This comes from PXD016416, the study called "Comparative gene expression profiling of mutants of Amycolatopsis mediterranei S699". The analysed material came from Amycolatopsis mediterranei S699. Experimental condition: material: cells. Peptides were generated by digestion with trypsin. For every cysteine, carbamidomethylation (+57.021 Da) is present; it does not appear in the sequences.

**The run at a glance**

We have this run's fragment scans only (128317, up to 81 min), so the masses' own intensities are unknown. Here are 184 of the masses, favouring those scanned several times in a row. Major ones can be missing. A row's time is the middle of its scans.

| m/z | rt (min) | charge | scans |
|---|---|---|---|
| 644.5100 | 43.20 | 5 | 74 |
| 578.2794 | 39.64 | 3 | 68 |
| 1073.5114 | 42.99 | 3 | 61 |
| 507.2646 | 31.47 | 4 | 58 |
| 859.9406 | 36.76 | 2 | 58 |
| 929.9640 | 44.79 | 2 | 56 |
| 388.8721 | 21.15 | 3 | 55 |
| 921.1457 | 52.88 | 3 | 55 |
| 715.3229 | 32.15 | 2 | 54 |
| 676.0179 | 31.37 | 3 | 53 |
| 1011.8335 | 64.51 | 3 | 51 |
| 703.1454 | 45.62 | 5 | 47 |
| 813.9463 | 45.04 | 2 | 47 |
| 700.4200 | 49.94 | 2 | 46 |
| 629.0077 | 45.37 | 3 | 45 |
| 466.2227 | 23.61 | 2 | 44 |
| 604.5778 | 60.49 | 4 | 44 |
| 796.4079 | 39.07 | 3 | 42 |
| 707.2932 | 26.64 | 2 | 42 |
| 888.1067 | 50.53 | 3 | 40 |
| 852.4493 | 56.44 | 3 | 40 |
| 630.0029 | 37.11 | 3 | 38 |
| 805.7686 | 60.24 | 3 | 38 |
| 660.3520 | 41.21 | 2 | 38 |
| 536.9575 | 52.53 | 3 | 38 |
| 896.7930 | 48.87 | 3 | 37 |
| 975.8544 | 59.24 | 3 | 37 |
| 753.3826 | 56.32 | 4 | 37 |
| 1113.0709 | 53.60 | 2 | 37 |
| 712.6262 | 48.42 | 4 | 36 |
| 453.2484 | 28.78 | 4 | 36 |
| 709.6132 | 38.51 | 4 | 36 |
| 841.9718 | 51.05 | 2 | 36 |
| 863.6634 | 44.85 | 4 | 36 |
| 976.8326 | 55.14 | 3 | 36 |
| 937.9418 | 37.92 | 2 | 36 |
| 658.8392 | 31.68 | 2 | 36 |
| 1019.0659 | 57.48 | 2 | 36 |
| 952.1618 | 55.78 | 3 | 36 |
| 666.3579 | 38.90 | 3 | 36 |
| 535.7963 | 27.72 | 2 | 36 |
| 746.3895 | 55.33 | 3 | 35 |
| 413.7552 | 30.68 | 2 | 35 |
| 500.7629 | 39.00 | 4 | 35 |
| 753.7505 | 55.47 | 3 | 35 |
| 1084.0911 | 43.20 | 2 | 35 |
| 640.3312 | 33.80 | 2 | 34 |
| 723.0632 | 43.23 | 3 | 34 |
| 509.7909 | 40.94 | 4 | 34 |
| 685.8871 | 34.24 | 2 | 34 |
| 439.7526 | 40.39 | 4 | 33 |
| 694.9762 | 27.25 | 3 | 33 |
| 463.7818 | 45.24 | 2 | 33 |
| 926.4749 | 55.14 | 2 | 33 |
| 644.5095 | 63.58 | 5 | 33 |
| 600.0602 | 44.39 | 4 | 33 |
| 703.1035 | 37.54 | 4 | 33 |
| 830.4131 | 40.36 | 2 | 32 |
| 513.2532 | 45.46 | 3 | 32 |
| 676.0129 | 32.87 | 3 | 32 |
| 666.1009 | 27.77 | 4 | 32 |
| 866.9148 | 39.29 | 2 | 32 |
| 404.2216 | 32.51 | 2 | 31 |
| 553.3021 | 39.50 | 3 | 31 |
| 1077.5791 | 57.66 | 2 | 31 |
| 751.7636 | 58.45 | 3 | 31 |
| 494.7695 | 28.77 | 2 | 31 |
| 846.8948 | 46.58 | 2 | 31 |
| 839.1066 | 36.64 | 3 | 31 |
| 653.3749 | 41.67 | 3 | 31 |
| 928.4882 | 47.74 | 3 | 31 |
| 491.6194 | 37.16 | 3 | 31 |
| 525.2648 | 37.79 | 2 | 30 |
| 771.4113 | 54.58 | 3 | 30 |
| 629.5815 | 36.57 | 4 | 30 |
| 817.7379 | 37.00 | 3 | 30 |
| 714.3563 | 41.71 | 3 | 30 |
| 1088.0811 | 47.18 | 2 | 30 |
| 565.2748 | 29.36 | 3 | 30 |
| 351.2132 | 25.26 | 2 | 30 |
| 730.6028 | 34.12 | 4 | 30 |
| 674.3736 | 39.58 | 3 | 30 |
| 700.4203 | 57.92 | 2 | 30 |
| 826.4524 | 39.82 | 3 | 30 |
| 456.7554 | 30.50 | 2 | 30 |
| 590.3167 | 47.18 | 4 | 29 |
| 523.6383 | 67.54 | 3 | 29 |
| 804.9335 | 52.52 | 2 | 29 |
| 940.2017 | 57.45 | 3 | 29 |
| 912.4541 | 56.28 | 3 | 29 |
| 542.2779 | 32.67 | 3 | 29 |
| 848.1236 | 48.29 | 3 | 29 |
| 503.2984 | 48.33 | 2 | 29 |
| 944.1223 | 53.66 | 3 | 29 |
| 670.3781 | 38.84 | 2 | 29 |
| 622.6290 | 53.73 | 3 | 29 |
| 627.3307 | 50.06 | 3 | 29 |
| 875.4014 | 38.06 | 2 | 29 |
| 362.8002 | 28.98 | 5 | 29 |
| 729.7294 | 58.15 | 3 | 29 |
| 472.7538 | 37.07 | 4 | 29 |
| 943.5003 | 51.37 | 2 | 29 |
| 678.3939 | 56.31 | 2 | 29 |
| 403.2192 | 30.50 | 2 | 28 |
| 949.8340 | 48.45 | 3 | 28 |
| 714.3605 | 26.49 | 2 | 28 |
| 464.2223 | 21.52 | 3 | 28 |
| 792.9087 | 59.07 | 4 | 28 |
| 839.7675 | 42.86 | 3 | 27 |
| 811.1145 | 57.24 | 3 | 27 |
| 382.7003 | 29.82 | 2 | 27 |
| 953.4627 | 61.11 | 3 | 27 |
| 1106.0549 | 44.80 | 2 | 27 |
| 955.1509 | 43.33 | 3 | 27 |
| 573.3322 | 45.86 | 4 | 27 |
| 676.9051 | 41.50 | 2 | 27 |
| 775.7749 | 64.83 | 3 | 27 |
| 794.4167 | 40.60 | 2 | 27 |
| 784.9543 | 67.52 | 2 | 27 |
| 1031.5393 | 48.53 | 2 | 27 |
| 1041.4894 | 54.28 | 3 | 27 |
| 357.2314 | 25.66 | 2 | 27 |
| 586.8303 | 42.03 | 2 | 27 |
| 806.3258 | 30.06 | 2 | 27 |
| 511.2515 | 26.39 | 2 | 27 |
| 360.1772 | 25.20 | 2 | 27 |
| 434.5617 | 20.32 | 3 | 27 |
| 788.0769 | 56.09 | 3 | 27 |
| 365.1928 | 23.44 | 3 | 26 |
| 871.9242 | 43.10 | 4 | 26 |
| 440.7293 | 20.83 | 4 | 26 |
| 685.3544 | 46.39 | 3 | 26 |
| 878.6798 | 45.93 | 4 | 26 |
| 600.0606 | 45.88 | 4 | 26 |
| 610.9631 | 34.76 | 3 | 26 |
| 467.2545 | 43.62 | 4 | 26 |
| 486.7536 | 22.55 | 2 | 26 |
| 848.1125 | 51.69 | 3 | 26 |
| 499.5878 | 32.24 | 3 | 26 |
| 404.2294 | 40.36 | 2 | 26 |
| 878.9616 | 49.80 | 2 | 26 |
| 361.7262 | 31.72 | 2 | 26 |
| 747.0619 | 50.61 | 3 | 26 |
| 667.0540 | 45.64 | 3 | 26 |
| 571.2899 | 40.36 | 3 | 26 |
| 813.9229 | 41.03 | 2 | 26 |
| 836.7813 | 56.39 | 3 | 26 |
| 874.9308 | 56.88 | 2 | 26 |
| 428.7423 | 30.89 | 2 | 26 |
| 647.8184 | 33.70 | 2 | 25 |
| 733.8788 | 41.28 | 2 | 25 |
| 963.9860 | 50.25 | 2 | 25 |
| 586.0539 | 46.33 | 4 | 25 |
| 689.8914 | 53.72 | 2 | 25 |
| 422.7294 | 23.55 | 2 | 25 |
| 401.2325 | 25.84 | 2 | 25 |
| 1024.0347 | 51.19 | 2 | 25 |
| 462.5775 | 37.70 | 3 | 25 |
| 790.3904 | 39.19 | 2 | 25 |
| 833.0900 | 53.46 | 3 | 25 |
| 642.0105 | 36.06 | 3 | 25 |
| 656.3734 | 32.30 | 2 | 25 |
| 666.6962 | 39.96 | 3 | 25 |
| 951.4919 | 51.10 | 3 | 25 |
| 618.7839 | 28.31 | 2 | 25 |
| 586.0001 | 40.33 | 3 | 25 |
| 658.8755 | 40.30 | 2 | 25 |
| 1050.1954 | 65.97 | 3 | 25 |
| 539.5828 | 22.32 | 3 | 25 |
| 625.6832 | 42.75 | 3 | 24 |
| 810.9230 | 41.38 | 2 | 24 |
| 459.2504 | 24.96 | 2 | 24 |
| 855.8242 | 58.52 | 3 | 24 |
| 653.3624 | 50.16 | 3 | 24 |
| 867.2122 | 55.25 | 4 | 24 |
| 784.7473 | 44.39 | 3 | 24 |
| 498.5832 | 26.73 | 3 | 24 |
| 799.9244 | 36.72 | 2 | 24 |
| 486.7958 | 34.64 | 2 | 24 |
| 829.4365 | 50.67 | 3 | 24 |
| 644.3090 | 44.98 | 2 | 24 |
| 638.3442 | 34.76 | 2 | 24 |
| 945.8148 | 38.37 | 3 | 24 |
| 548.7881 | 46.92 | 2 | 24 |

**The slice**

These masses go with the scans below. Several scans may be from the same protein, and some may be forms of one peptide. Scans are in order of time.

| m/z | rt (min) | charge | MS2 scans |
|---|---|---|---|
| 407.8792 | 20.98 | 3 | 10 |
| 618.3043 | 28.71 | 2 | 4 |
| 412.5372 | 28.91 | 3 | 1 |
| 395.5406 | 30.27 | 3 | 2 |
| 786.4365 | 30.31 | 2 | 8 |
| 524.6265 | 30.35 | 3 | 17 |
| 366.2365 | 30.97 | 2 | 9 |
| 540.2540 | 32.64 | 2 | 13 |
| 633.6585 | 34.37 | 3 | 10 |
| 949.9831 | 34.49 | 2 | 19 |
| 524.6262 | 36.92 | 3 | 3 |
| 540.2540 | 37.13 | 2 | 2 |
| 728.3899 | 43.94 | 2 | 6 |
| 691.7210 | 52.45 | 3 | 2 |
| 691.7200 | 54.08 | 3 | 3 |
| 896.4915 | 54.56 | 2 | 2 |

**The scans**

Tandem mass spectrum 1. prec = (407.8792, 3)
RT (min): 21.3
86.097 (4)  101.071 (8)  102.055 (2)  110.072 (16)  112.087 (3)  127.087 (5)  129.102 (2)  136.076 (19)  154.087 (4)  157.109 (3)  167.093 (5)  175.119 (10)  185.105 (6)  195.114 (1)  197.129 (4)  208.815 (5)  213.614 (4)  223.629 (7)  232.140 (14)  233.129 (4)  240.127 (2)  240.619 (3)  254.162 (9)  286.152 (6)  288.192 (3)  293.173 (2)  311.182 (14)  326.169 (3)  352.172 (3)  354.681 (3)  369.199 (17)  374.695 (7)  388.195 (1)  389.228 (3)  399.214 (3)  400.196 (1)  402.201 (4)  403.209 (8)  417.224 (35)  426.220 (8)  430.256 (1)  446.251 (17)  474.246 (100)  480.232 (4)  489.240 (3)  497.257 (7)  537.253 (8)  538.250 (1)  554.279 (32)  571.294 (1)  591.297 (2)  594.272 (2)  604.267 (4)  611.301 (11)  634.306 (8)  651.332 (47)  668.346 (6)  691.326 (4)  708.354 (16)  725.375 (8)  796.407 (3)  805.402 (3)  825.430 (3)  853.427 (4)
Annotated peaks: nothing assigned
Best candidate: no peptide assigned

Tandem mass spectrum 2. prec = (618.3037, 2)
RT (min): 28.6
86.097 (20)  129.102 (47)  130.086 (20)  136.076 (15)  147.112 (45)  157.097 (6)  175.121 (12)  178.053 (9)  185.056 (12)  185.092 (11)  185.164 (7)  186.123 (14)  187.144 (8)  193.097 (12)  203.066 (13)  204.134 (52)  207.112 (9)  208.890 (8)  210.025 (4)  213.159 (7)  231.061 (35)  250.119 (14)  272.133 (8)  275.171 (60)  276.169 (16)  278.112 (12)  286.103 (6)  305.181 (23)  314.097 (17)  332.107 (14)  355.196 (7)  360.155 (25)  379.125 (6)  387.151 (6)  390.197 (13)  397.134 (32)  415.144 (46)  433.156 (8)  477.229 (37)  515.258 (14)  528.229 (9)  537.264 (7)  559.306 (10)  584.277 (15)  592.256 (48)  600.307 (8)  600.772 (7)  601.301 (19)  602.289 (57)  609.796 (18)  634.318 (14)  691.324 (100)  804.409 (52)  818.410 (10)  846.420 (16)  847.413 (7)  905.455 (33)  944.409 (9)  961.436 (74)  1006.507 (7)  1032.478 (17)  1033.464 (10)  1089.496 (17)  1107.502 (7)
Annotated peaks:
| m/z | ion |
|---|---|
| 147.112 | y1 +K |
| 204.134 | y2 +G |
| 275.171 | y3 +A |
| 390.197 | y4 +D |
| 537.264 | y5 +F |
| 634.318 | y6 +P |
| 272.133 | b2 +RD |
| 515.258 | b5 +GSV |
| 602.289 | b6 +S |
| 961.436 | b9 +PFD |
| 1032.478 | b10 +A |
| 1089.496 | b11 +G |
| 129.102 | y1-H2O |
| 130.086 | y1-NH3 |
| 186.123 | y2-H2O |
| 584.277 | b6-H2O |
| 944.409 | b9-NH3 |
| 609.796 | precursor-NH3^2 |
| 360.155 | int. PFD |
Best candidate: RDGSVSPFDAGK
ID confidence: 99%
Source protein: Ribonucleoside-diphosphate reductase (RAM_14635, A0A9R0U8C9)
Apparently also in the isolation window: DDTTIVDGDGTK/2 at m/z 618.78, with b2 231.061, y3 305.181, b3 332.107, b4 433.156, y5 477.229, y6 592.256, y7 691.324, y8 804.409, y9 905.455, y10 1006.507

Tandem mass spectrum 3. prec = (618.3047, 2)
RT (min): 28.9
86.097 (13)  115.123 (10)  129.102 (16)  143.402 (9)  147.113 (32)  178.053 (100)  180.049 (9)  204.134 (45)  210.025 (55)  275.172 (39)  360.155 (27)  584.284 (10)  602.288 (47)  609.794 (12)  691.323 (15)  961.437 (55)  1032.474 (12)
Same precursor as scan 2 and at about the same time. The peaks in common include that scan's b6, b9, b10, y1, y2 and y3.
Annotated peaks:
| m/z | ion |
|---|---|
| 147.113 | y1 +K |
| 204.134 | y2 +G |
| 275.172 | y3 +A |
| 602.288 | b6 |
| 961.437 | b9 +PFD |
| 1032.474 | b10 +A |
| 129.102 | y1-H2O |
| 584.284 | b6-H2O |
| 609.794 | precursor-NH3^2 |
| 360.155 | int. PFD |
Best candidate: RDGSVSPFDAGK
ID confidence: 90%
Source protein: Ribonucleoside-diphosphate reductase (RAM_14635, A0A9R0U8C9)

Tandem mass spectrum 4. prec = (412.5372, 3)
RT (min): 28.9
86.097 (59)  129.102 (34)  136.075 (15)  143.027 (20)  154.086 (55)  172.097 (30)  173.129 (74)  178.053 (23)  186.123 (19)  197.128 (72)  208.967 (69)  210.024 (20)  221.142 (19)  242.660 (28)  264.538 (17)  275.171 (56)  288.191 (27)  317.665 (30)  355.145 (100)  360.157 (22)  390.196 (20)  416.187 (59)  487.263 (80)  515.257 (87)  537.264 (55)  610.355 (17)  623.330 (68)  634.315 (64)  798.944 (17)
The same neutral mass as scan 2, in a different charge state and at about the same time. Shared peaks include scan 2's b5, y3, y4, y5 and y6.
Annotated peaks:
| m/z | ion |
|---|---|
| 275.171 | y3 +AGK |
| 390.196 | y4 +D |
| 537.264 | y5 +F |
| 634.315 | y6 +P |
| 317.665 | y6^2 |
| 416.187 | b4 |
| 515.257 | b5 +V |
| 129.102 | y1-H2O |
| 186.123 | y2-H2O |
| 487.263 | a5 |
Best candidate: RDGSVSPFDAGK
ID confidence: 99%
Source protein: Ribonucleoside-diphosphate reductase (RAM_14635, A0A9R0U8C9)

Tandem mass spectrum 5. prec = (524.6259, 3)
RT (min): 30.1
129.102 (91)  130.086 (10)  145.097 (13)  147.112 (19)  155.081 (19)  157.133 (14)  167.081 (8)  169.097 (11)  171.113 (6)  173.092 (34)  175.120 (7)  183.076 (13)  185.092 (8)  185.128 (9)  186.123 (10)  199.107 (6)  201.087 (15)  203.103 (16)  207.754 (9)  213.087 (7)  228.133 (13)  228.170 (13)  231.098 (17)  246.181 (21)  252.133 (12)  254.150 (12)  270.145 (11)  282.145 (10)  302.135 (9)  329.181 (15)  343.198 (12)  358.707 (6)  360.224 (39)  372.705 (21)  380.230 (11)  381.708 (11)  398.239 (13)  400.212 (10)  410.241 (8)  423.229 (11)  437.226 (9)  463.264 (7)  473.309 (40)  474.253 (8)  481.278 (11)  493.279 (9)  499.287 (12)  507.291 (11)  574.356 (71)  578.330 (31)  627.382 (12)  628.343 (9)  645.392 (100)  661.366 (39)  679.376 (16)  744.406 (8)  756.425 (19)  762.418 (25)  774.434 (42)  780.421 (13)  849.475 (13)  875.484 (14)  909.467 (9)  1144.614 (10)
Annotated peaks:
| m/z | ion |
|---|---|
| 147.112 | y1 +K |
| 246.181 | y2 +V |
| 360.224 | y3 +N |
| 473.309 | y4 +L |
| 574.356 | y5 +T |
| 645.392 | y6 +A |
| 774.434 | y7 +E |
| 875.484 | y8 +T |
| 1144.614 | y11 +PAT |
| 201.087 | b2 +EA |
| 129.102 | y1-H2O |
| 130.086 | y1-NH3 |
| 228.170 | y2-H2O |
| 343.198 | y3-NH3 |
| 627.382 | y6-H2O |
| 756.425 | y7-H2O |
| 628.343 | y12-NH3^2 |
| 183.076 | b2-H2O |
| 282.145 | b3-H2O |
| 410.241 | b4-H2O |
| 507.291 | b5-H2O |
| 254.150 | b5-H2O^2 |
| 578.330 | b6-H2O |
| 679.376 | b7-H2O |
| 780.421 | b8-H2O |
| 909.467 | b9-H2O |
| 173.092 | a2 |
| 169.097 | int. PA |
| 171.113 | int. AV |
| 185.092 | int. TT-H2O |
| 203.103 | int. TT |
| 213.087 | int. TE-H2O |
| 228.133 | int. LN |
| 231.098 | int. TE |
| 252.133 | int. PAT-H2O |
| 270.145 | int. PAT |
| 302.135 | int. TEA |
| 329.181 | int. TLN |
| 398.239 | int. KPAT |
Best candidate: EAVKPATTEATLNVK
ID confidence: 99%
Source protein: Ribonucleoside-diphosphate reductase (RAM_14635, A0A9R0U8C9)

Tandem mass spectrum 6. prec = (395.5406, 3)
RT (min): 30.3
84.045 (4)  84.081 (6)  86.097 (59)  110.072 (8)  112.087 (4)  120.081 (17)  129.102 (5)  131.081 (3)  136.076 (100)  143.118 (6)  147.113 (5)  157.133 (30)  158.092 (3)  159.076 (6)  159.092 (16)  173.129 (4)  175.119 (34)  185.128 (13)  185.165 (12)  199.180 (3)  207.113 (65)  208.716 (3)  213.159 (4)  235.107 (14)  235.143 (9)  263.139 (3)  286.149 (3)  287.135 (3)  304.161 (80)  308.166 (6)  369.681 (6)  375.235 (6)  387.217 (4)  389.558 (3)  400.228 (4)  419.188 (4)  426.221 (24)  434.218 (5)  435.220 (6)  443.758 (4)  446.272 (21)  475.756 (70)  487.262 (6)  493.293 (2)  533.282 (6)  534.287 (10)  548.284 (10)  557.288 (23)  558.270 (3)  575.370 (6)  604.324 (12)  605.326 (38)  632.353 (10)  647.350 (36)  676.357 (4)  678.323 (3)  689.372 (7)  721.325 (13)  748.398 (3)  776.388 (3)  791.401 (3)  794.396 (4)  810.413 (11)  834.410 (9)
Annotated peaks:
| m/z | ion |
|---|---|
| 175.119 | y1 +R |
| 304.161 | y2 +E |
| 419.188 | y3 +D |
| 369.681 | y5^2 +YR |
| 426.221 | y6^2 +L |
| 475.756 | y7^2 +V |
| 557.288 | y8^2 +Y |
| 235.107 | b2 +AY |
| 158.092 | y1-NH3 |
| 286.149 | y2-H2O |
| 287.135 | y2-NH3 |
| 721.325 | y5-NH3 |
| 834.410 | y6-NH3 |
| 548.284 | y8-H2O^2 |
| 207.113 | a2 |
| 185.165 | int. VL-CO |
| 213.159 | int. VL |
| 235.143 | int. YV-CO |
| 263.139 | int. YV |
| 84.045 | immonium E-H2O |
| 86.097 | immonium L/I |
| 112.087 | immonium R-NH3 |
| 136.076 | immonium Y |
Best candidate: AYVLYRDER
ID confidence: 99%
Source protein: Ribonucleoside-diphosphate reductase (RAM_14635, A0A9R0U8C9)

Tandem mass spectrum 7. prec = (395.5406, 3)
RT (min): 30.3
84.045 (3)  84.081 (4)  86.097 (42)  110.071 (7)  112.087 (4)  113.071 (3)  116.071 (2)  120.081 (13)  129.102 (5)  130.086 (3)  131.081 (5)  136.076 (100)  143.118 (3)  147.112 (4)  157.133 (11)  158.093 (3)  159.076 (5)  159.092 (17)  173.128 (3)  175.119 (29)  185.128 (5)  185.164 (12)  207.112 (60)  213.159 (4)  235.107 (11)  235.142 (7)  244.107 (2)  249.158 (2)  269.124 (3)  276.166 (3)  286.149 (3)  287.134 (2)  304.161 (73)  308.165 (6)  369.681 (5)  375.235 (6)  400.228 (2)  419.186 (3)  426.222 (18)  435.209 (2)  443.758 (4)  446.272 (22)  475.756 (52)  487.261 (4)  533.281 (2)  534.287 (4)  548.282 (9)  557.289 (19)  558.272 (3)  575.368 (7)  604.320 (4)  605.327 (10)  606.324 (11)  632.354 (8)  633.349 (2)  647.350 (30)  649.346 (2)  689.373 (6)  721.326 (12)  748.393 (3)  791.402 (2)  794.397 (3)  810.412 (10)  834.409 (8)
Same precursor as scan 6 and at about the same time. The peaks in common include that scan's b2, y1, y2, y3, y5^2, y6^2, y7^2 and y8^2.
Annotated peaks:
| m/z | ion |
|---|---|
| 175.119 | y1 +R |
| 304.161 | y2 +E |
| 419.186 | y3 +D |
| 369.681 | y5^2 +YR |
| 426.222 | y6^2 +L |
| 475.756 | y7^2 +V |
| 557.289 | y8^2 +Y |
| 235.107 | b2 +AY |
| 158.093 | y1-NH3 |
| 286.149 | y2-H2O |
| 287.134 | y2-NH3 |
| 721.326 | y5-NH3 |
| 834.409 | y6-NH3 |
| 548.282 | y8-H2O^2 |
| 207.112 | a2 |
| 185.164 | int. VL-CO |
| 213.159 | int. VL |
| 84.045 | immonium E-H2O |
| 86.097 | immonium L/I |
| 112.087 | immonium R-NH3 |
| 136.076 | immonium Y |
Best candidate: AYVLYRDER
ID confidence: 99%
Source protein: Ribonucleoside-diphosphate reductase (RAM_14635, A0A9R0U8C9)

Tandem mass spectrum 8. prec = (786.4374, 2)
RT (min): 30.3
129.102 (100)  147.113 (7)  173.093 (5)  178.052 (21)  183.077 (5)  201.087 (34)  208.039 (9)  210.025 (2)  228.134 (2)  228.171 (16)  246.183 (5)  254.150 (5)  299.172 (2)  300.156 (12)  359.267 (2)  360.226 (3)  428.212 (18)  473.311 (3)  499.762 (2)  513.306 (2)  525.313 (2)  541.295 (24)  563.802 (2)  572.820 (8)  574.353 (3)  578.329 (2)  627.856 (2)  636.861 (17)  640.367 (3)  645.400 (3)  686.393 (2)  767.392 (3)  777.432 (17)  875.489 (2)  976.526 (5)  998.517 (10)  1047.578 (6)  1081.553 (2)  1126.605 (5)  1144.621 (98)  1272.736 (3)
Same neutral mass as scan 5, at another charge and at about the same time. The peaks in common include scan 5's y1, y2, y3, y4, y5, y6, y8 and y11.
Annotated peaks:
| m/z | ion |
|---|---|
| 147.113 | y1 +K |
| 246.183 | y2 +V |
| 360.226 | y3 +N |
| 473.311 | y4 +L |
| 574.353 | y5 +T |
| 645.400 | y6 +A |
| 875.489 | y8 +TE |
| 976.526 | y9 +T |
| 1047.578 | y10 +A |
| 1144.621 | y11 +P |
| 572.820 | y11^2 |
| 1272.736 | y12 +K |
| 636.861 | y12^2 |
| 686.393 | y13^2 +V |
| 201.087 | b2 +EA |
| 300.156 | b3 +V |
| 525.313 | b5 +KP |
| 998.517 | b10 |
| 499.762 | b10^2 |
| 129.102 | y1-H2O |
| 228.171 | y2-H2O |
| 1126.605 | y11-H2O |
| 563.802 | y11-H2O^2 |
| 627.856 | y12-H2O^2 |
| 183.077 | b2-H2O |
| 578.329 | b6-H2O |
| 1081.553 | b11-H2O |
| 173.093 | a2 |
| 777.432 | precursor-H2O^2 |
| 228.134 | int. LN |
Best candidate: EAVKPATTEATLNVK
ID confidence: 99%
Source protein: Ribonucleoside-diphosphate reductase (RAM_14635, A0A9R0U8C9)

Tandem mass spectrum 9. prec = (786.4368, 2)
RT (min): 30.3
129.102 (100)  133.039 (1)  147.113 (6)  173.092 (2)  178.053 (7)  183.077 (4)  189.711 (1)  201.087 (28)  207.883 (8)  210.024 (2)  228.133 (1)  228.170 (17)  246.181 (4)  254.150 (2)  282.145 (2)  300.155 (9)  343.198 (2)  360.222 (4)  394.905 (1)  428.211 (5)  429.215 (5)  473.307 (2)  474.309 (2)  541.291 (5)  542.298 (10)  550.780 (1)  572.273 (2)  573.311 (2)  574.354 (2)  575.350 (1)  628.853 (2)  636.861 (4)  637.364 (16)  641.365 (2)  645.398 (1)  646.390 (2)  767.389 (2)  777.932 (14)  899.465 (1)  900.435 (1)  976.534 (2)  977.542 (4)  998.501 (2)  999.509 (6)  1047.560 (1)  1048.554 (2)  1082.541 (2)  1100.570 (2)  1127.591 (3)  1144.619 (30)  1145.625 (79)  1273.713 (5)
Same precursor as scan 8 and at about the same time. Recurring here: that scan's y3, y4, y5, y6, y9, y10, y11 and y12^2.
Annotated peaks:
| m/z | ion |
|---|---|
| 147.113 | y1 +K |
| 246.181 | y2 +V |
| 360.222 | y3 +N |
| 473.307 | y4 +L |
| 574.354 | y5 +T |
| 645.398 | y6 +A |
| 976.534 | y9 +TTE |
| 1047.560 | y10 +A |
| 1144.619 | y11 +P |
| 636.861 | y12^2 +K |
| 201.087 | b2 +EA |
| 300.155 | b3 +V |
| 129.102 | y1-H2O |
| 228.170 | y2-H2O |
| 343.198 | y3-NH3 |
| 1127.591 | y11-NH3 |
| 183.077 | b2-H2O |
| 282.145 | b3-H2O |
| 1082.541 | b11-NH3 |
| 173.092 | a2 |
| 1048.554 | y10 13C |
Best candidate: EAVKPATTEATLNVK
ID confidence: 99%
Source protein: Ribonucleoside-diphosphate reductase (RAM_14635, A0A9R0U8C9)

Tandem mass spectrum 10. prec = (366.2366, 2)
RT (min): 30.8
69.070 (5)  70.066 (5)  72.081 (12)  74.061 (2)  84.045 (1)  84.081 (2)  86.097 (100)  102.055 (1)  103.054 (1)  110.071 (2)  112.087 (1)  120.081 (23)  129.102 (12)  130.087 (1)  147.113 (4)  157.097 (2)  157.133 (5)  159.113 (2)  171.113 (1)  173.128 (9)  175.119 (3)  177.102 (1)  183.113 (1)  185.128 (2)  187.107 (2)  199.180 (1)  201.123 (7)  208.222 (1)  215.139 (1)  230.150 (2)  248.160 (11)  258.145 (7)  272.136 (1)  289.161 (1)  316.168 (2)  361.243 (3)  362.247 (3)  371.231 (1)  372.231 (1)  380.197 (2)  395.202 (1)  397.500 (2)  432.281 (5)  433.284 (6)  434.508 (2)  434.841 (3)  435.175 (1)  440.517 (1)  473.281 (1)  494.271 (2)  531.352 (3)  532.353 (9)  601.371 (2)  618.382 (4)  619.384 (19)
Annotated peaks:
| m/z | ion |
|---|---|
| 147.113 | y1 +K |
| 248.160 | y2 +T |
| 361.243 | y3 +L |
| 432.281 | y4 +A |
| 531.352 | y5 +V |
| 618.382 | y6 +S |
| 201.123 | b2 +IS |
| 371.231 | b4 +VA |
| 129.102 | y1-H2O |
| 130.087 | y1-NH3 |
| 230.150 | y2-H2O |
| 183.113 | b2-H2O |
| 173.128 | a2 |
| 157.133 | int. AL-CO |
| 159.113 | int. SV-CO |
| 171.113 | int. VA |
| 185.128 | int. AL |
| 187.107 | int. SV |
| 215.139 | int. LT |
| 258.145 | int. SVA |
| 72.081 | immonium V |
| 74.061 | immonium T |
| 84.081 | immonium K-NH3 |
| 86.097 | immonium L/I |
Best candidate: ISVALTK
ID confidence: 99%
Source protein: Ribonucleoside-diphosphate reductase (RAM_14635, A0A9R0U8C9)

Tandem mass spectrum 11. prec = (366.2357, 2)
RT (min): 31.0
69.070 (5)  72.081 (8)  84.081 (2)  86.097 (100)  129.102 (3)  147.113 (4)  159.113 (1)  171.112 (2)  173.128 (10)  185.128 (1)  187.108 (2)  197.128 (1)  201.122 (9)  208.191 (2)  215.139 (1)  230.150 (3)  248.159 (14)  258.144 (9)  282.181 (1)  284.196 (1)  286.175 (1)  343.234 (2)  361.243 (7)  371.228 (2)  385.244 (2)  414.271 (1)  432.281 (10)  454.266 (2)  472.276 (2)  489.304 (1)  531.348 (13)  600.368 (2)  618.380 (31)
Same precursor as scan 10 and at about the same time. The peaks in common include that scan's b2, b4, y1, y2, y3, y4, y5 and y6.
Annotated peaks:
| m/z | ion |
|---|---|
| 147.113 | y1 +K |
| 248.159 | y2 +T |
| 361.243 | y3 +L |
| 432.281 | y4 +A |
| 531.348 | y5 +V |
| 618.380 | y6 +S |
| 201.122 | b2 +IS |
| 371.228 | b4 +VA |
| 129.102 | y1-H2O |
| 230.150 | y2-H2O |
| 343.234 | y3-H2O |
| 414.271 | y4-H2O |
| 600.368 | y6-H2O |
| 282.181 | b3-H2O |
| 173.128 | a2 |
| 159.113 | int. SV-CO |
| 171.112 | int. VA |
| 185.128 | int. AL |
| 187.108 | int. SV |
| 197.128 | int. LT-H2O |
| 215.139 | int. LT |
| 258.144 | int. SVA |
| 284.196 | int. VAL |
| 286.175 | int. ALT |
| 385.244 | int. VALT |
| 72.081 | immonium V |
| 84.081 | immonium K-NH3 |
| 86.097 | immonium L/I |
Best candidate: ISVALTK
ID confidence: 99%
Source protein: Ribonucleoside-diphosphate reductase (RAM_14635, A0A9R0U8C9)

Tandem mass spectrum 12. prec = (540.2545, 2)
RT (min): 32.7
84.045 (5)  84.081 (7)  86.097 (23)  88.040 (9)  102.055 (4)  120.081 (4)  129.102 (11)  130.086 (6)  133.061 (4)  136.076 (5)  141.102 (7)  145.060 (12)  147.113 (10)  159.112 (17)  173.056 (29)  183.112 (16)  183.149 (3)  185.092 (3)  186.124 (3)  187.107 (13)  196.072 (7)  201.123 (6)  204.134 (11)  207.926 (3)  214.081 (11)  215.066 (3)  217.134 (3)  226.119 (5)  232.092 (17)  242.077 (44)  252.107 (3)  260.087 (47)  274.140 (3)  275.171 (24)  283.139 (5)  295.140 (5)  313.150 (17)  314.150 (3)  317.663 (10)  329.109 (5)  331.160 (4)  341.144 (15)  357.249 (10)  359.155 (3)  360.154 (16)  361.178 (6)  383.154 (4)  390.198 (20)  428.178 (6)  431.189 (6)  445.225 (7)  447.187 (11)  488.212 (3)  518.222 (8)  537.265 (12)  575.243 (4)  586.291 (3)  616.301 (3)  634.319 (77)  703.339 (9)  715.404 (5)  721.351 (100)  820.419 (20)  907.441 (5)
Against scan 4, the neutral mass is about 156.10 Da lighter. Shared peaks include scan 4's y3, y4, y5, y6 and y6^2. Shifted by that mass: that scan's b4 to 260.087 (b3 here), b5 to 359.155 (b4 here).
Annotated peaks:
| m/z | ion |
|---|---|
| 147.113 | y1 +K |
| 204.134 | y2 +G |
| 275.171 | y3 +A |
| 390.198 | y4 +D |
| 537.265 | y5 +F |
| 634.319 | y6 +P |
| 317.663 | y6^2 |
| 721.351 | y7 +S |
| 361.178 | y7^2 |
| 820.419 | y8 +V |
| 173.056 | b2 +DG |
| 260.087 | b3 +S |
| 359.155 | b4 +V |
| 129.102 | y1-H2O |
| 130.086 | y1-NH3 |
| 186.124 | y2-H2O |
| 187.107 | y2-NH3 |
| 703.339 | y7-H2O |
| 445.225 | y9-H2O^2 |
| 242.077 | b3-H2O |
| 341.144 | b4-H2O |
| 428.178 | b5-H2O |
| 88.040 | a1 |
| 145.060 | a2 |
| 232.092 | a3 |
| 331.160 | a4 |
| 185.092 | int. SP |
| 274.140 | int. SVS |
| 360.154 | int. PFD |
| 431.189 | int. PFDA |
| 447.187 | int. SPFD |
| 488.212 | int. PFDAG |
| 84.081 | immonium K-NH3 |
| 120.081 | immonium F |
Best candidate: DGSVSPFDAGK
ID confidence: 99%
Source protein: Ribonucleoside-diphosphate reductase (RAM_14635, A0A9R0U8C9)

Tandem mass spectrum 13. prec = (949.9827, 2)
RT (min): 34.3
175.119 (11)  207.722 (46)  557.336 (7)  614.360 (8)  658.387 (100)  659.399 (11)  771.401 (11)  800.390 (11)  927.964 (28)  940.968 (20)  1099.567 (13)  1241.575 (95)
Annotated peaks:
| m/z | ion |
|---|---|
| 175.119 | y1 +R |
| 557.336 | y5 |
| 658.387 | y6 +T |
| 1099.567 | y11 |
| 771.401 | y15^2 |
| 800.390 | b7 |
| 1241.575 | b12 |
| 940.968 | precursor-H2O^2 |
Best candidate: (+42.01)-SVETGQRPSAADTPTAIR
ID confidence: 90%
Source protein: Ribonucleoside-diphosphate reductase (RAM_14635, A0A9R0U8C9)

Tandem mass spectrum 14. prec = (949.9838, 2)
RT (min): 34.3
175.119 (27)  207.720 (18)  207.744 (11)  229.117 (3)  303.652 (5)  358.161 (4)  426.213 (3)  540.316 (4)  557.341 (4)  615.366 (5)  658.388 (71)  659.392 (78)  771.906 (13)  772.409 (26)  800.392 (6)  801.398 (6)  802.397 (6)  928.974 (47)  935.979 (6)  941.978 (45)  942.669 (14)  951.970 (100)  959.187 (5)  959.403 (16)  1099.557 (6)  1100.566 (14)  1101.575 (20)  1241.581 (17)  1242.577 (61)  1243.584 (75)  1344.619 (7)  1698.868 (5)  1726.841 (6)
Same precursor as scan 13 and at about the same time. The peaks in common include scan 13's b7, b12, y1, y5 and y6.
Annotated peaks:
| m/z | ion |
|---|---|
| 175.119 | y1 +R |
| 557.341 | y5 |
| 658.388 | y6 +T |
| 229.117 | b2 +(+42.01)-SV |
| 358.161 | b3 +E |
| 800.392 | b7 |
| 1241.581 | b12 |
| 540.316 | y5-NH3 |
| 801.398 | b7 13C |
| 802.397 | b7 13C2 |
Best candidate: (+42.01)-SVETGQRPSAADTPTAIR
ID confidence: 90%
Source protein: Ribonucleoside-diphosphate reductase (RAM_14635, A0A9R0U8C9)

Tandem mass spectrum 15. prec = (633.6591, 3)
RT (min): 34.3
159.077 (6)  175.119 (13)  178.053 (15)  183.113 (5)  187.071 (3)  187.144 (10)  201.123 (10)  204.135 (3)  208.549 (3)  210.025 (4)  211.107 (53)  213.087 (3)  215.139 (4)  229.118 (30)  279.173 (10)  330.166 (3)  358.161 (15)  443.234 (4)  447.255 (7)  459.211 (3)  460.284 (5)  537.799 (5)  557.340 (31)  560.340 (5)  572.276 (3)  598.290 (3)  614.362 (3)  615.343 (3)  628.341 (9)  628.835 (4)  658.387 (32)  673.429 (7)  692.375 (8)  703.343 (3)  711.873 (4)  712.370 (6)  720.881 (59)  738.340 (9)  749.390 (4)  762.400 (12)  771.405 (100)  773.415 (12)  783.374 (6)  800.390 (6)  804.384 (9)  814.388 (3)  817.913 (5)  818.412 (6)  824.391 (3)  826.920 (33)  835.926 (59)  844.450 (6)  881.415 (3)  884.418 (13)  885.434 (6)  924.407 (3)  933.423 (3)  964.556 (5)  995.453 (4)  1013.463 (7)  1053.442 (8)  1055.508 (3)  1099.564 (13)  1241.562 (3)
Same neutral mass as scan 14, in a different charge state and at about the same time. The peaks in common include scan 14's b2, b3, b7, y1, y5 and y6.
Annotated peaks:
| m/z | ion |
|---|---|
| 175.119 | y1 +R |
| 460.284 | y4 +TAI |
| 557.340 | y5 +P |
| 279.173 | y5^2 |
| 658.387 | y6 +T |
| 773.415 | y7 +D |
| 844.450 | y8 +A |
| 1099.564 | y11 +PSA |
| 628.341 | y12^2 +R |
| 692.375 | y13^2 +Q |
| 720.881 | y14^2 +G |
| 771.405 | y15^2 +T |
| 835.926 | y16^2 +E |
| 229.118 | b2 +(+42.01)-SV |
| 358.161 | b3 +E |
| 459.211 | b4 +T |
| 800.390 | b7 +GQR |
| 1055.508 | b10 +PSA |
| 711.873 | y14-H2O^2 |
| 712.370 | y14-NH3^2 |
| 762.400 | y15-H2O^2 |
| 826.920 | y16-H2O^2 |
| 211.107 | b2-H2O |
| 201.123 | a2 |
| 330.166 | a3 |
| 159.077 | int. TG |
| 187.071 | int. AD |
| 443.234 | int. TGQR |
Best candidate: (+42.01)-SVETGQRPSAADTPTAIR
ID confidence: 99%
Source protein: Ribonucleoside-diphosphate reductase (RAM_14635, A0A9R0U8C9)

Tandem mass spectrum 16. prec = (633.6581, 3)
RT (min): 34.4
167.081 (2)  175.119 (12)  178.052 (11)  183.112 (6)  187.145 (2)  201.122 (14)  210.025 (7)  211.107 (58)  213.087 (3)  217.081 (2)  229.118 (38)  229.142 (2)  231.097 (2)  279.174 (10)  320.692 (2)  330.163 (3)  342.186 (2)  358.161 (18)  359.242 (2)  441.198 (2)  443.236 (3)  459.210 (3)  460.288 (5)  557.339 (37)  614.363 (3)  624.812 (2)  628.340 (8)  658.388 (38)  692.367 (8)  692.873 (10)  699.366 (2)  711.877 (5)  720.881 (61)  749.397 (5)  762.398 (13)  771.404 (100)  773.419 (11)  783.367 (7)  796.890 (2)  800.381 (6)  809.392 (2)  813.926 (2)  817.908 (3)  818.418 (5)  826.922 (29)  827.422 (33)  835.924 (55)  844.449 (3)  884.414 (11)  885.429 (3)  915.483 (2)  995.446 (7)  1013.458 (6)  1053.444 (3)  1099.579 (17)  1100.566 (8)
The same neutral mass as scan 14, in a different charge state and at about the same time. The peaks in common include that scan's b2, b3, b7, y1, y5 and y6.
Annotated peaks:
| m/z | ion |
|---|---|
| 175.119 | y1 +R |
| 359.242 | y3 +AI |
| 460.288 | y4 +T |
| 557.339 | y5 +P |
| 279.174 | y5^2 |
| 658.388 | y6 +T |
| 773.419 | y7 +D |
| 844.449 | y8 +A |
| 915.483 | y9 +A |
| 1099.579 | y11 +PS |
| 628.340 | y12^2 +R |
| 692.367 | y13^2 +Q |
| 720.881 | y14^2 +G |
| 771.404 | y15^2 +T |
| 835.924 | y16^2 +E |
| 229.118 | b2 +(+42.01)-SV |
| 358.161 | b3 +E |
| 459.210 | b4 +T |
| 800.381 | b7 +GQR |
| 320.692 | y6-H2O^2 |
| 827.422 | y8-NH3 |
| 711.877 | y14-H2O^2 |
| 762.398 | y15-H2O^2 |
| 826.922 | y16-H2O^2 |
| 211.107 | b2-H2O |
| 441.198 | b4-H2O |
| 783.367 | b7-NH3 |
| 201.122 | a2 |
| 330.163 | a3 |
| 213.087 | int. ET-H2O |
| 217.081 | int. DT |
| 231.097 | int. ET |
| 342.186 | int. GQR |
| 443.236 | int. TGQR |
| 692.873 | y13^2 13C |
Best candidate: (+42.01)-SVETGQRPSAADTPTAIR
ID confidence: 99%
Source protein: Ribonucleoside-diphosphate reductase (RAM_14635, A0A9R0U8C9)

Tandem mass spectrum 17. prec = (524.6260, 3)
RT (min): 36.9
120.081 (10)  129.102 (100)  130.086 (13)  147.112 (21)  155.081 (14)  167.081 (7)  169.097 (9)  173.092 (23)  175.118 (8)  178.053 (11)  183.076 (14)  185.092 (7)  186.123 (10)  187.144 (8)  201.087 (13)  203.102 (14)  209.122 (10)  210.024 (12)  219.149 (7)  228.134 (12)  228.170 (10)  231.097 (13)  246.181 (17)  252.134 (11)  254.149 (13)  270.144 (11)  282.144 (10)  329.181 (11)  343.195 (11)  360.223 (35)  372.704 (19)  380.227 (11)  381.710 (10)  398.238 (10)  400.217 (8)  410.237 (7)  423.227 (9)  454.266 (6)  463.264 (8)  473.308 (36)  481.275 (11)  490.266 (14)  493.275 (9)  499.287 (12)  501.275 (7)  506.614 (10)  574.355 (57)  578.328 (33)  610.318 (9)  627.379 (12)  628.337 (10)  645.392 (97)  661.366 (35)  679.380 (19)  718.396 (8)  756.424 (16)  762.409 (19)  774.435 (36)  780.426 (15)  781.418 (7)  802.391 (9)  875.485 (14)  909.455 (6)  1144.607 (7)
Same precursor as scan 5, but 7 min later. The peaks in common include that scan's y1, y2, y3, y4, y5, y6, y7 and y8.
Annotated peaks:
| m/z | ion |
|---|---|
| 147.112 | y1 +K |
| 246.181 | y2 +V |
| 360.223 | y3 +N |
| 473.308 | y4 +L |
| 574.355 | y5 +T |
| 645.392 | y6 +A |
| 774.435 | y7 +E |
| 875.485 | y8 +T |
| 201.087 | b2 +EA |
| 129.102 | y1-H2O |
| 130.086 | y1-NH3 |
| 228.170 | y2-H2O |
| 343.195 | y3-NH3 |
| 627.379 | y6-H2O |
| 756.424 | y7-H2O |
| 183.076 | b2-H2O |
| 282.144 | b3-H2O |
| 410.237 | b4-H2O |
| 254.149 | b5-H2O^2 |
| 578.328 | b6-H2O |
| 679.380 | b7-H2O |
| 780.426 | b8-H2O |
| 173.092 | a2 |
| 169.097 | int. PA |
| 185.092 | int. TT-H2O |
| 203.102 | int. TT |
| 228.134 | int. LN |
| 231.097 | int. TE |
| 252.134 | int. PAT-H2O |
| 270.144 | int. PAT |
| 329.181 | int. TLN |
| 398.238 | int. KPAT |
| 400.217 | int. ATLN |
Best candidate: EAVKPATTEATLNVK
ID confidence: 98%
Source protein: Ribonucleoside-diphosphate reductase (RAM_14635, A0A9R0U8C9)

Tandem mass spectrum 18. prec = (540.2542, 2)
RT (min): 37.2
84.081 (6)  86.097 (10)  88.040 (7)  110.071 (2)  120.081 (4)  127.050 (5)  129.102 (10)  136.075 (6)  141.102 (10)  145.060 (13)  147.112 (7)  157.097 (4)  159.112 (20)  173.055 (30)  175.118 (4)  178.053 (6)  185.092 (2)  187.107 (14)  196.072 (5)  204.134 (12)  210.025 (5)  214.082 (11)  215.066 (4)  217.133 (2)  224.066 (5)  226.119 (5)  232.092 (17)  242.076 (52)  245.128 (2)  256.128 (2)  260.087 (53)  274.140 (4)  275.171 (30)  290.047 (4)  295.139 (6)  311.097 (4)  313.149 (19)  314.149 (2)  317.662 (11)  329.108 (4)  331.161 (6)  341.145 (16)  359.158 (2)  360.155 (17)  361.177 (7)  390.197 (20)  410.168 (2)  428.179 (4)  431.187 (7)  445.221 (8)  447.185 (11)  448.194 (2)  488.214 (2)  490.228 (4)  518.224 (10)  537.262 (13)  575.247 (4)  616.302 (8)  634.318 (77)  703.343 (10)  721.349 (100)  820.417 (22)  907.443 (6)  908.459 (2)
Same precursor as scan 12, but 4 min later. Recurring here: scan 12's y3, y4, y5, y6, y6^2, y7, y7^2 and y8.
Annotated peaks:
| m/z | ion |
|---|---|
| 147.112 | y1 +K |
| 204.134 | y2 +G |
| 275.171 | y3 +A |
| 390.197 | y4 +D |
| 537.262 | y5 +F |
| 634.318 | y6 +P |
| 317.662 | y6^2 |
| 721.349 | y7 +S |
| 361.177 | y7^2 |
| 820.417 | y8 +V |
| 907.443 | y9 +S |
| 173.055 | b2 +DG |
| 260.087 | b3 +S |
| 359.158 | b4 +V |
| 129.102 | y1-H2O |
| 187.107 | y2-NH3 |
| 616.302 | y6-H2O |
| 703.343 | y7-H2O |
| 445.221 | y9-H2O^2 |
| 242.076 | b3-H2O |
| 341.145 | b4-H2O |
| 428.179 | b5-H2O |
| 88.040 | a1 |
| 145.060 | a2 |
| 232.092 | a3 |
| 331.161 | a4 |
| 157.097 | int. SP-CO |
| 185.092 | int. SP |
| 217.133 | int. PF-CO |
| 245.128 | int. PF |
| 256.128 | int. SVS-H2O |
| 274.140 | int. SVS |
| 360.155 | int. PFD |
| 447.185 | int. SPFD |
| 488.214 | int. PFDAG |
| 84.081 | immonium K-NH3 |
| 120.081 | immonium F |
Best candidate: DGSVSPFDAGK
ID confidence: 99%
Source protein: Ribonucleoside-diphosphate reductase (RAM_14635, A0A9R0U8C9)

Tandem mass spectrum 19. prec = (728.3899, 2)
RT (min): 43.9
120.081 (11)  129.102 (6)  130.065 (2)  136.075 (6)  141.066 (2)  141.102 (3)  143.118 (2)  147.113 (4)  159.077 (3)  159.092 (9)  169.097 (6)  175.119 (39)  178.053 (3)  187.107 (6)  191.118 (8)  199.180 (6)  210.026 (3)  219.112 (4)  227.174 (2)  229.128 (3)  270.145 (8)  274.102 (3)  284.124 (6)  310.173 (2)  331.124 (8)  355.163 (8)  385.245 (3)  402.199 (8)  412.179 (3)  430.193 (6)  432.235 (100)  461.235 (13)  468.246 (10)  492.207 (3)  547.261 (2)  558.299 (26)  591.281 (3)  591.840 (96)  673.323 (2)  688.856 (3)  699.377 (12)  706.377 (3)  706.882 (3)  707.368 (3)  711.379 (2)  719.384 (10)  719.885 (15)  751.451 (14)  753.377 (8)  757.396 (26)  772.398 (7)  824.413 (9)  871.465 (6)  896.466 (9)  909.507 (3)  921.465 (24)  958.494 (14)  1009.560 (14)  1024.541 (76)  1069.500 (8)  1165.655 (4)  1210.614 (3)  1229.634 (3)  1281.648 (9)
Annotated peaks:
| m/z | ion |
|---|---|
| 175.119 | y1 +R |
| 432.235 | y3 +WA |
| 547.261 | y4 +D |
| 757.396 | y6 +PL |
| 591.840 | y10^2 |
| 159.077 | b2 +GT |
| 274.102 | b3 +D |
| 331.124 | b4 +G |
| 430.193 | b5 +V |
| 699.377 | b7 +LR |
| 909.507 | b9 +PL |
| 1024.541 | b10 +D |
| 1210.614 | b11 +W |
| 1281.648 | b12 +A |
| 229.128 | y2-NH3 |
| 896.466 | y7-NH3 |
| 1009.560 | y8-NH3 |
| 1165.655 | y10-NH3 |
| 141.066 | b2-H2O |
| 412.179 | b5-H2O |
| 402.199 | a5 |
| 719.384 | precursor-H2O^2 |
| 159.092 | immonium W |
| 719.885 | precursor-H2O^2 13C |
Best candidate: GTDGVLRPLDWAR
ID confidence: 99%
Source protein: Ribonucleoside-diphosphate reductase (RAM_14635, A0A9R0U8C9)
Apparently also in the isolation window: AFSDAVENDTDVPADAVSAYK/3 at m/z 729.00, with y1 147.113, b2 219.112, y2 310.173, y4 468.246, b5 492.207, b6 591.281, y7 753.377, y8 824.413, y9 921.465

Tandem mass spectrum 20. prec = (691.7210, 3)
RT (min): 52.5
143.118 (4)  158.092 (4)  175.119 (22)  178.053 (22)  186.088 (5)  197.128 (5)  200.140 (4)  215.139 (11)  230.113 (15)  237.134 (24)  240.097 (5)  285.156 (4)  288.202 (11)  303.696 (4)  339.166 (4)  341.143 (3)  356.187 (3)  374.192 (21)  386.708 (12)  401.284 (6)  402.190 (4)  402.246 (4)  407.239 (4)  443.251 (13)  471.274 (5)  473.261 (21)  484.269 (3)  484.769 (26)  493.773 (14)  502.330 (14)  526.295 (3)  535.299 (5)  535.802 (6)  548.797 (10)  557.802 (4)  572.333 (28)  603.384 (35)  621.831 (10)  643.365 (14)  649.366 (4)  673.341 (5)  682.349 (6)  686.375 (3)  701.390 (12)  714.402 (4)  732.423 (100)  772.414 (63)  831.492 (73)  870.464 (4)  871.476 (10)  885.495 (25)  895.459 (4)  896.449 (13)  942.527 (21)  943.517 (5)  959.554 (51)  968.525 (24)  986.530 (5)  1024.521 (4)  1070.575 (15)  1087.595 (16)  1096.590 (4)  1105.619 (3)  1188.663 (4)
Annotated peaks:
| m/z | ion |
|---|---|
| 175.119 | y1 +R |
| 288.202 | y2 +L |
| 401.284 | y3 +L |
| 502.330 | y4 +T |
| 603.384 | y5 +T |
| 732.423 | y6 +E |
| 831.492 | y7 +V |
| 959.554 | y8 +Q |
| 1188.663 | y10 +TQ |
| 237.134 | b2 +VH |
| 374.192 | b3 +H |
| 473.261 | b4 +V |
| 572.333 | b5 +V |
| 643.365 | b6 +A |
| 772.414 | b7 +E |
| 386.708 | b7^2 |
| 885.495 | b8 +L |
| 443.251 | b8^2 |
| 986.530 | b9 +T |
| 493.773 | b9^2 |
| 557.802 | b10^2 +Q |
| 621.831 | b11^2 +Q |
| 158.092 | y1-NH3 |
| 407.239 | y7-H2O^2 |
| 942.527 | y8-NH3 |
| 471.274 | y8-H2O^2 |
| 1070.575 | y9-NH3 |
| 535.299 | y9-H2O^2 |
| 968.525 | b9-H2O |
| 484.769 | b9-H2O^2 |
| 1096.590 | b10-H2O |
| 548.797 | b10-H2O^2 |
| 197.128 | int. LT-H2O |
| 215.139 | int. LT |
| 230.113 | int. TQ |
| 535.802 | y9-H2O^2 13C |
Best candidate: VHHVVAELTQQVETTLLR
ID confidence: 99%
Source protein: Ribonucleoside-diphosphate reductase (RAM_14635, A0A9R0U8C9)

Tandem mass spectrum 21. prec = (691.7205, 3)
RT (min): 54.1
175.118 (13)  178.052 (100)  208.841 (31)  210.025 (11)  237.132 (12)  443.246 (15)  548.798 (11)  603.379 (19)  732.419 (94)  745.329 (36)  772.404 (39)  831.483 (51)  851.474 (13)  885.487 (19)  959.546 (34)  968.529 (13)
The same precursor as scan 20, but 2 min later. Shared peaks include scan 20's b7, b8, b8^2, y1, y5, y6, y7 and y8.
Annotated peaks:
| m/z | ion |
|---|---|
| 175.118 | y1 +R |
| 603.379 | y5 |
| 732.419 | y6 +E |
| 831.483 | y7 +V |
| 959.546 | y8 +Q |
| 237.132 | b2 +VH |
| 772.404 | b7 |
| 885.487 | b8 +L |
| 443.246 | b8^2 |
| 968.529 | b9-H2O |
| 548.798 | b10-H2O^2 |
Best candidate: VHHVVAELTQQVETTLLR
ID confidence: 90%
Source protein: Ribonucleoside-diphosphate reductase (RAM_14635, A0A9R0U8C9)

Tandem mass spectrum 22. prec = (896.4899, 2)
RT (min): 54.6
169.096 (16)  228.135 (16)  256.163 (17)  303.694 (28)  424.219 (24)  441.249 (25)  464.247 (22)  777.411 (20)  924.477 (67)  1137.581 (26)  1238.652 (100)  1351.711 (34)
Annotated peaks:
| m/z | ion |
|---|---|
| 464.247 | y4 |
| 777.411 | y7 +ALE |
| 924.477 | y8 +F |
| 1137.581 | y10 +NV |
| 1238.652 | y11 +T |
| 1351.711 | y12 +L |
| 256.163 | b3 +AAL |
| 441.249 | b5 +NA |
| 424.219 | b5-NH3 |
| 228.135 | int. LN |
Best candidate: AALNALTNVFALEYGPK
ID confidence: 90%
Source protein: Short-chain dehydrogenase/reductase SDR (RAM_36840, A0A9R0P3R0)

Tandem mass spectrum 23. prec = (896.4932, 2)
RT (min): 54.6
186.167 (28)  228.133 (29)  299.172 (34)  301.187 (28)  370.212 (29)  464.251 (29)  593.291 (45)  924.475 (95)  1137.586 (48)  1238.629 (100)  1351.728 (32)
Same precursor as scan 22 and at about the same time. Recurring here: scan 22's y4, y8, y10, y11 and y12.
Annotated peaks:
| m/z | ion |
|---|---|
| 301.187 | y3 +GPK |
| 464.251 | y4 +Y |
| 593.291 | y5 +E |
| 924.475 | y8 +FAL |
| 1137.586 | y10 +NV |
| 1238.629 | y11 +T |
| 1351.728 | y12 +L |
| 370.212 | b4 |
| 228.133 | int. LN |
| 299.172 | int. ALN |
Best candidate: AALNALTNVFALEYGPK
ID confidence: 90%
Source protein: Short-chain dehydrogenase/reductase SDR (RAM_36840, A0A9R0P3R0)

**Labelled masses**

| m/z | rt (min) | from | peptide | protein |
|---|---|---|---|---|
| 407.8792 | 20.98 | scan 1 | no label | - |
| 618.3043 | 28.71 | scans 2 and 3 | RDGSVSPFDAGK | Ribonucleoside-diphosphate reductase (A0A9R0U8C9) |
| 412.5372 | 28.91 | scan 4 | RDGSVSPFDAGK | Ribonucleoside-diphosphate reductase (A0A9R0U8C9) |
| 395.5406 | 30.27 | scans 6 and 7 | AYVLYRDER | Ribonucleoside-diphosphate reductase (A0A9R0U8C9) |
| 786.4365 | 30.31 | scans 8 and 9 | EAVKPATTEATLNVK | Ribonucleoside-diphosphate reductase (A0A9R0U8C9) |
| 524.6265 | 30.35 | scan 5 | EAVKPATTEATLNVK | Ribonucleoside-diphosphate reductase (A0A9R0U8C9) |
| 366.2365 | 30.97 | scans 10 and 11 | ISVALTK | Ribonucleoside-diphosphate reductase (A0A9R0U8C9) |
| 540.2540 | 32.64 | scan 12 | DGSVSPFDAGK | Ribonucleoside-diphosphate reductase (A0A9R0U8C9) |
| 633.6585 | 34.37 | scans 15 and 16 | (+42.01)-SVETGQRPSAADTPTAIR | Ribonucleoside-diphosphate reductase (A0A9R0U8C9) |
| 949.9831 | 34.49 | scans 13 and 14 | (+42.01)-SVETGQRPSAADTPTAIR | Ribonucleoside-diphosphate reductase (A0A9R0U8C9) |
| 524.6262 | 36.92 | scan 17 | EAVKPATTEATLNVK | Ribonucleoside-diphosphate reductase (A0A9R0U8C9) |
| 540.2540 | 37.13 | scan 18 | DGSVSPFDAGK | Ribonucleoside-diphosphate reductase (A0A9R0U8C9) |
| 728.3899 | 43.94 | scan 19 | GTDGVLRPLDWAR | Ribonucleoside-diphosphate reductase (A0A9R0U8C9) |
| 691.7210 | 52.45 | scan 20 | VHHVVAELTQQVETTLLR | Ribonucleoside-diphosphate reductase (A0A9R0U8C9) |
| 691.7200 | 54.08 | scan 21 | VHHVVAELTQQVETTLLR | Ribonucleoside-diphosphate reductase (A0A9R0U8C9) |
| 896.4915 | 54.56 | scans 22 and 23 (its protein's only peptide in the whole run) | AALNALTNVFALEYGPK | Short-chain dehydrogenase/reductase SDR (A0A9R0P3R0) (rests on one peptide) |

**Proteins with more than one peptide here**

- Scans 2, 3, 4, 5, 6, 7, 8, 9, 10, 11, 12, 13, 14, 15, 16, 17, 18, 19, 20 and 21: 8 peptides of Ribonucleoside-diphosphate reductase (RAM_14635, A0A9R0U8C9). These scans cover residues 2-19, 23-41, 57-74, 106-114 and 119-146 of its 972 residues.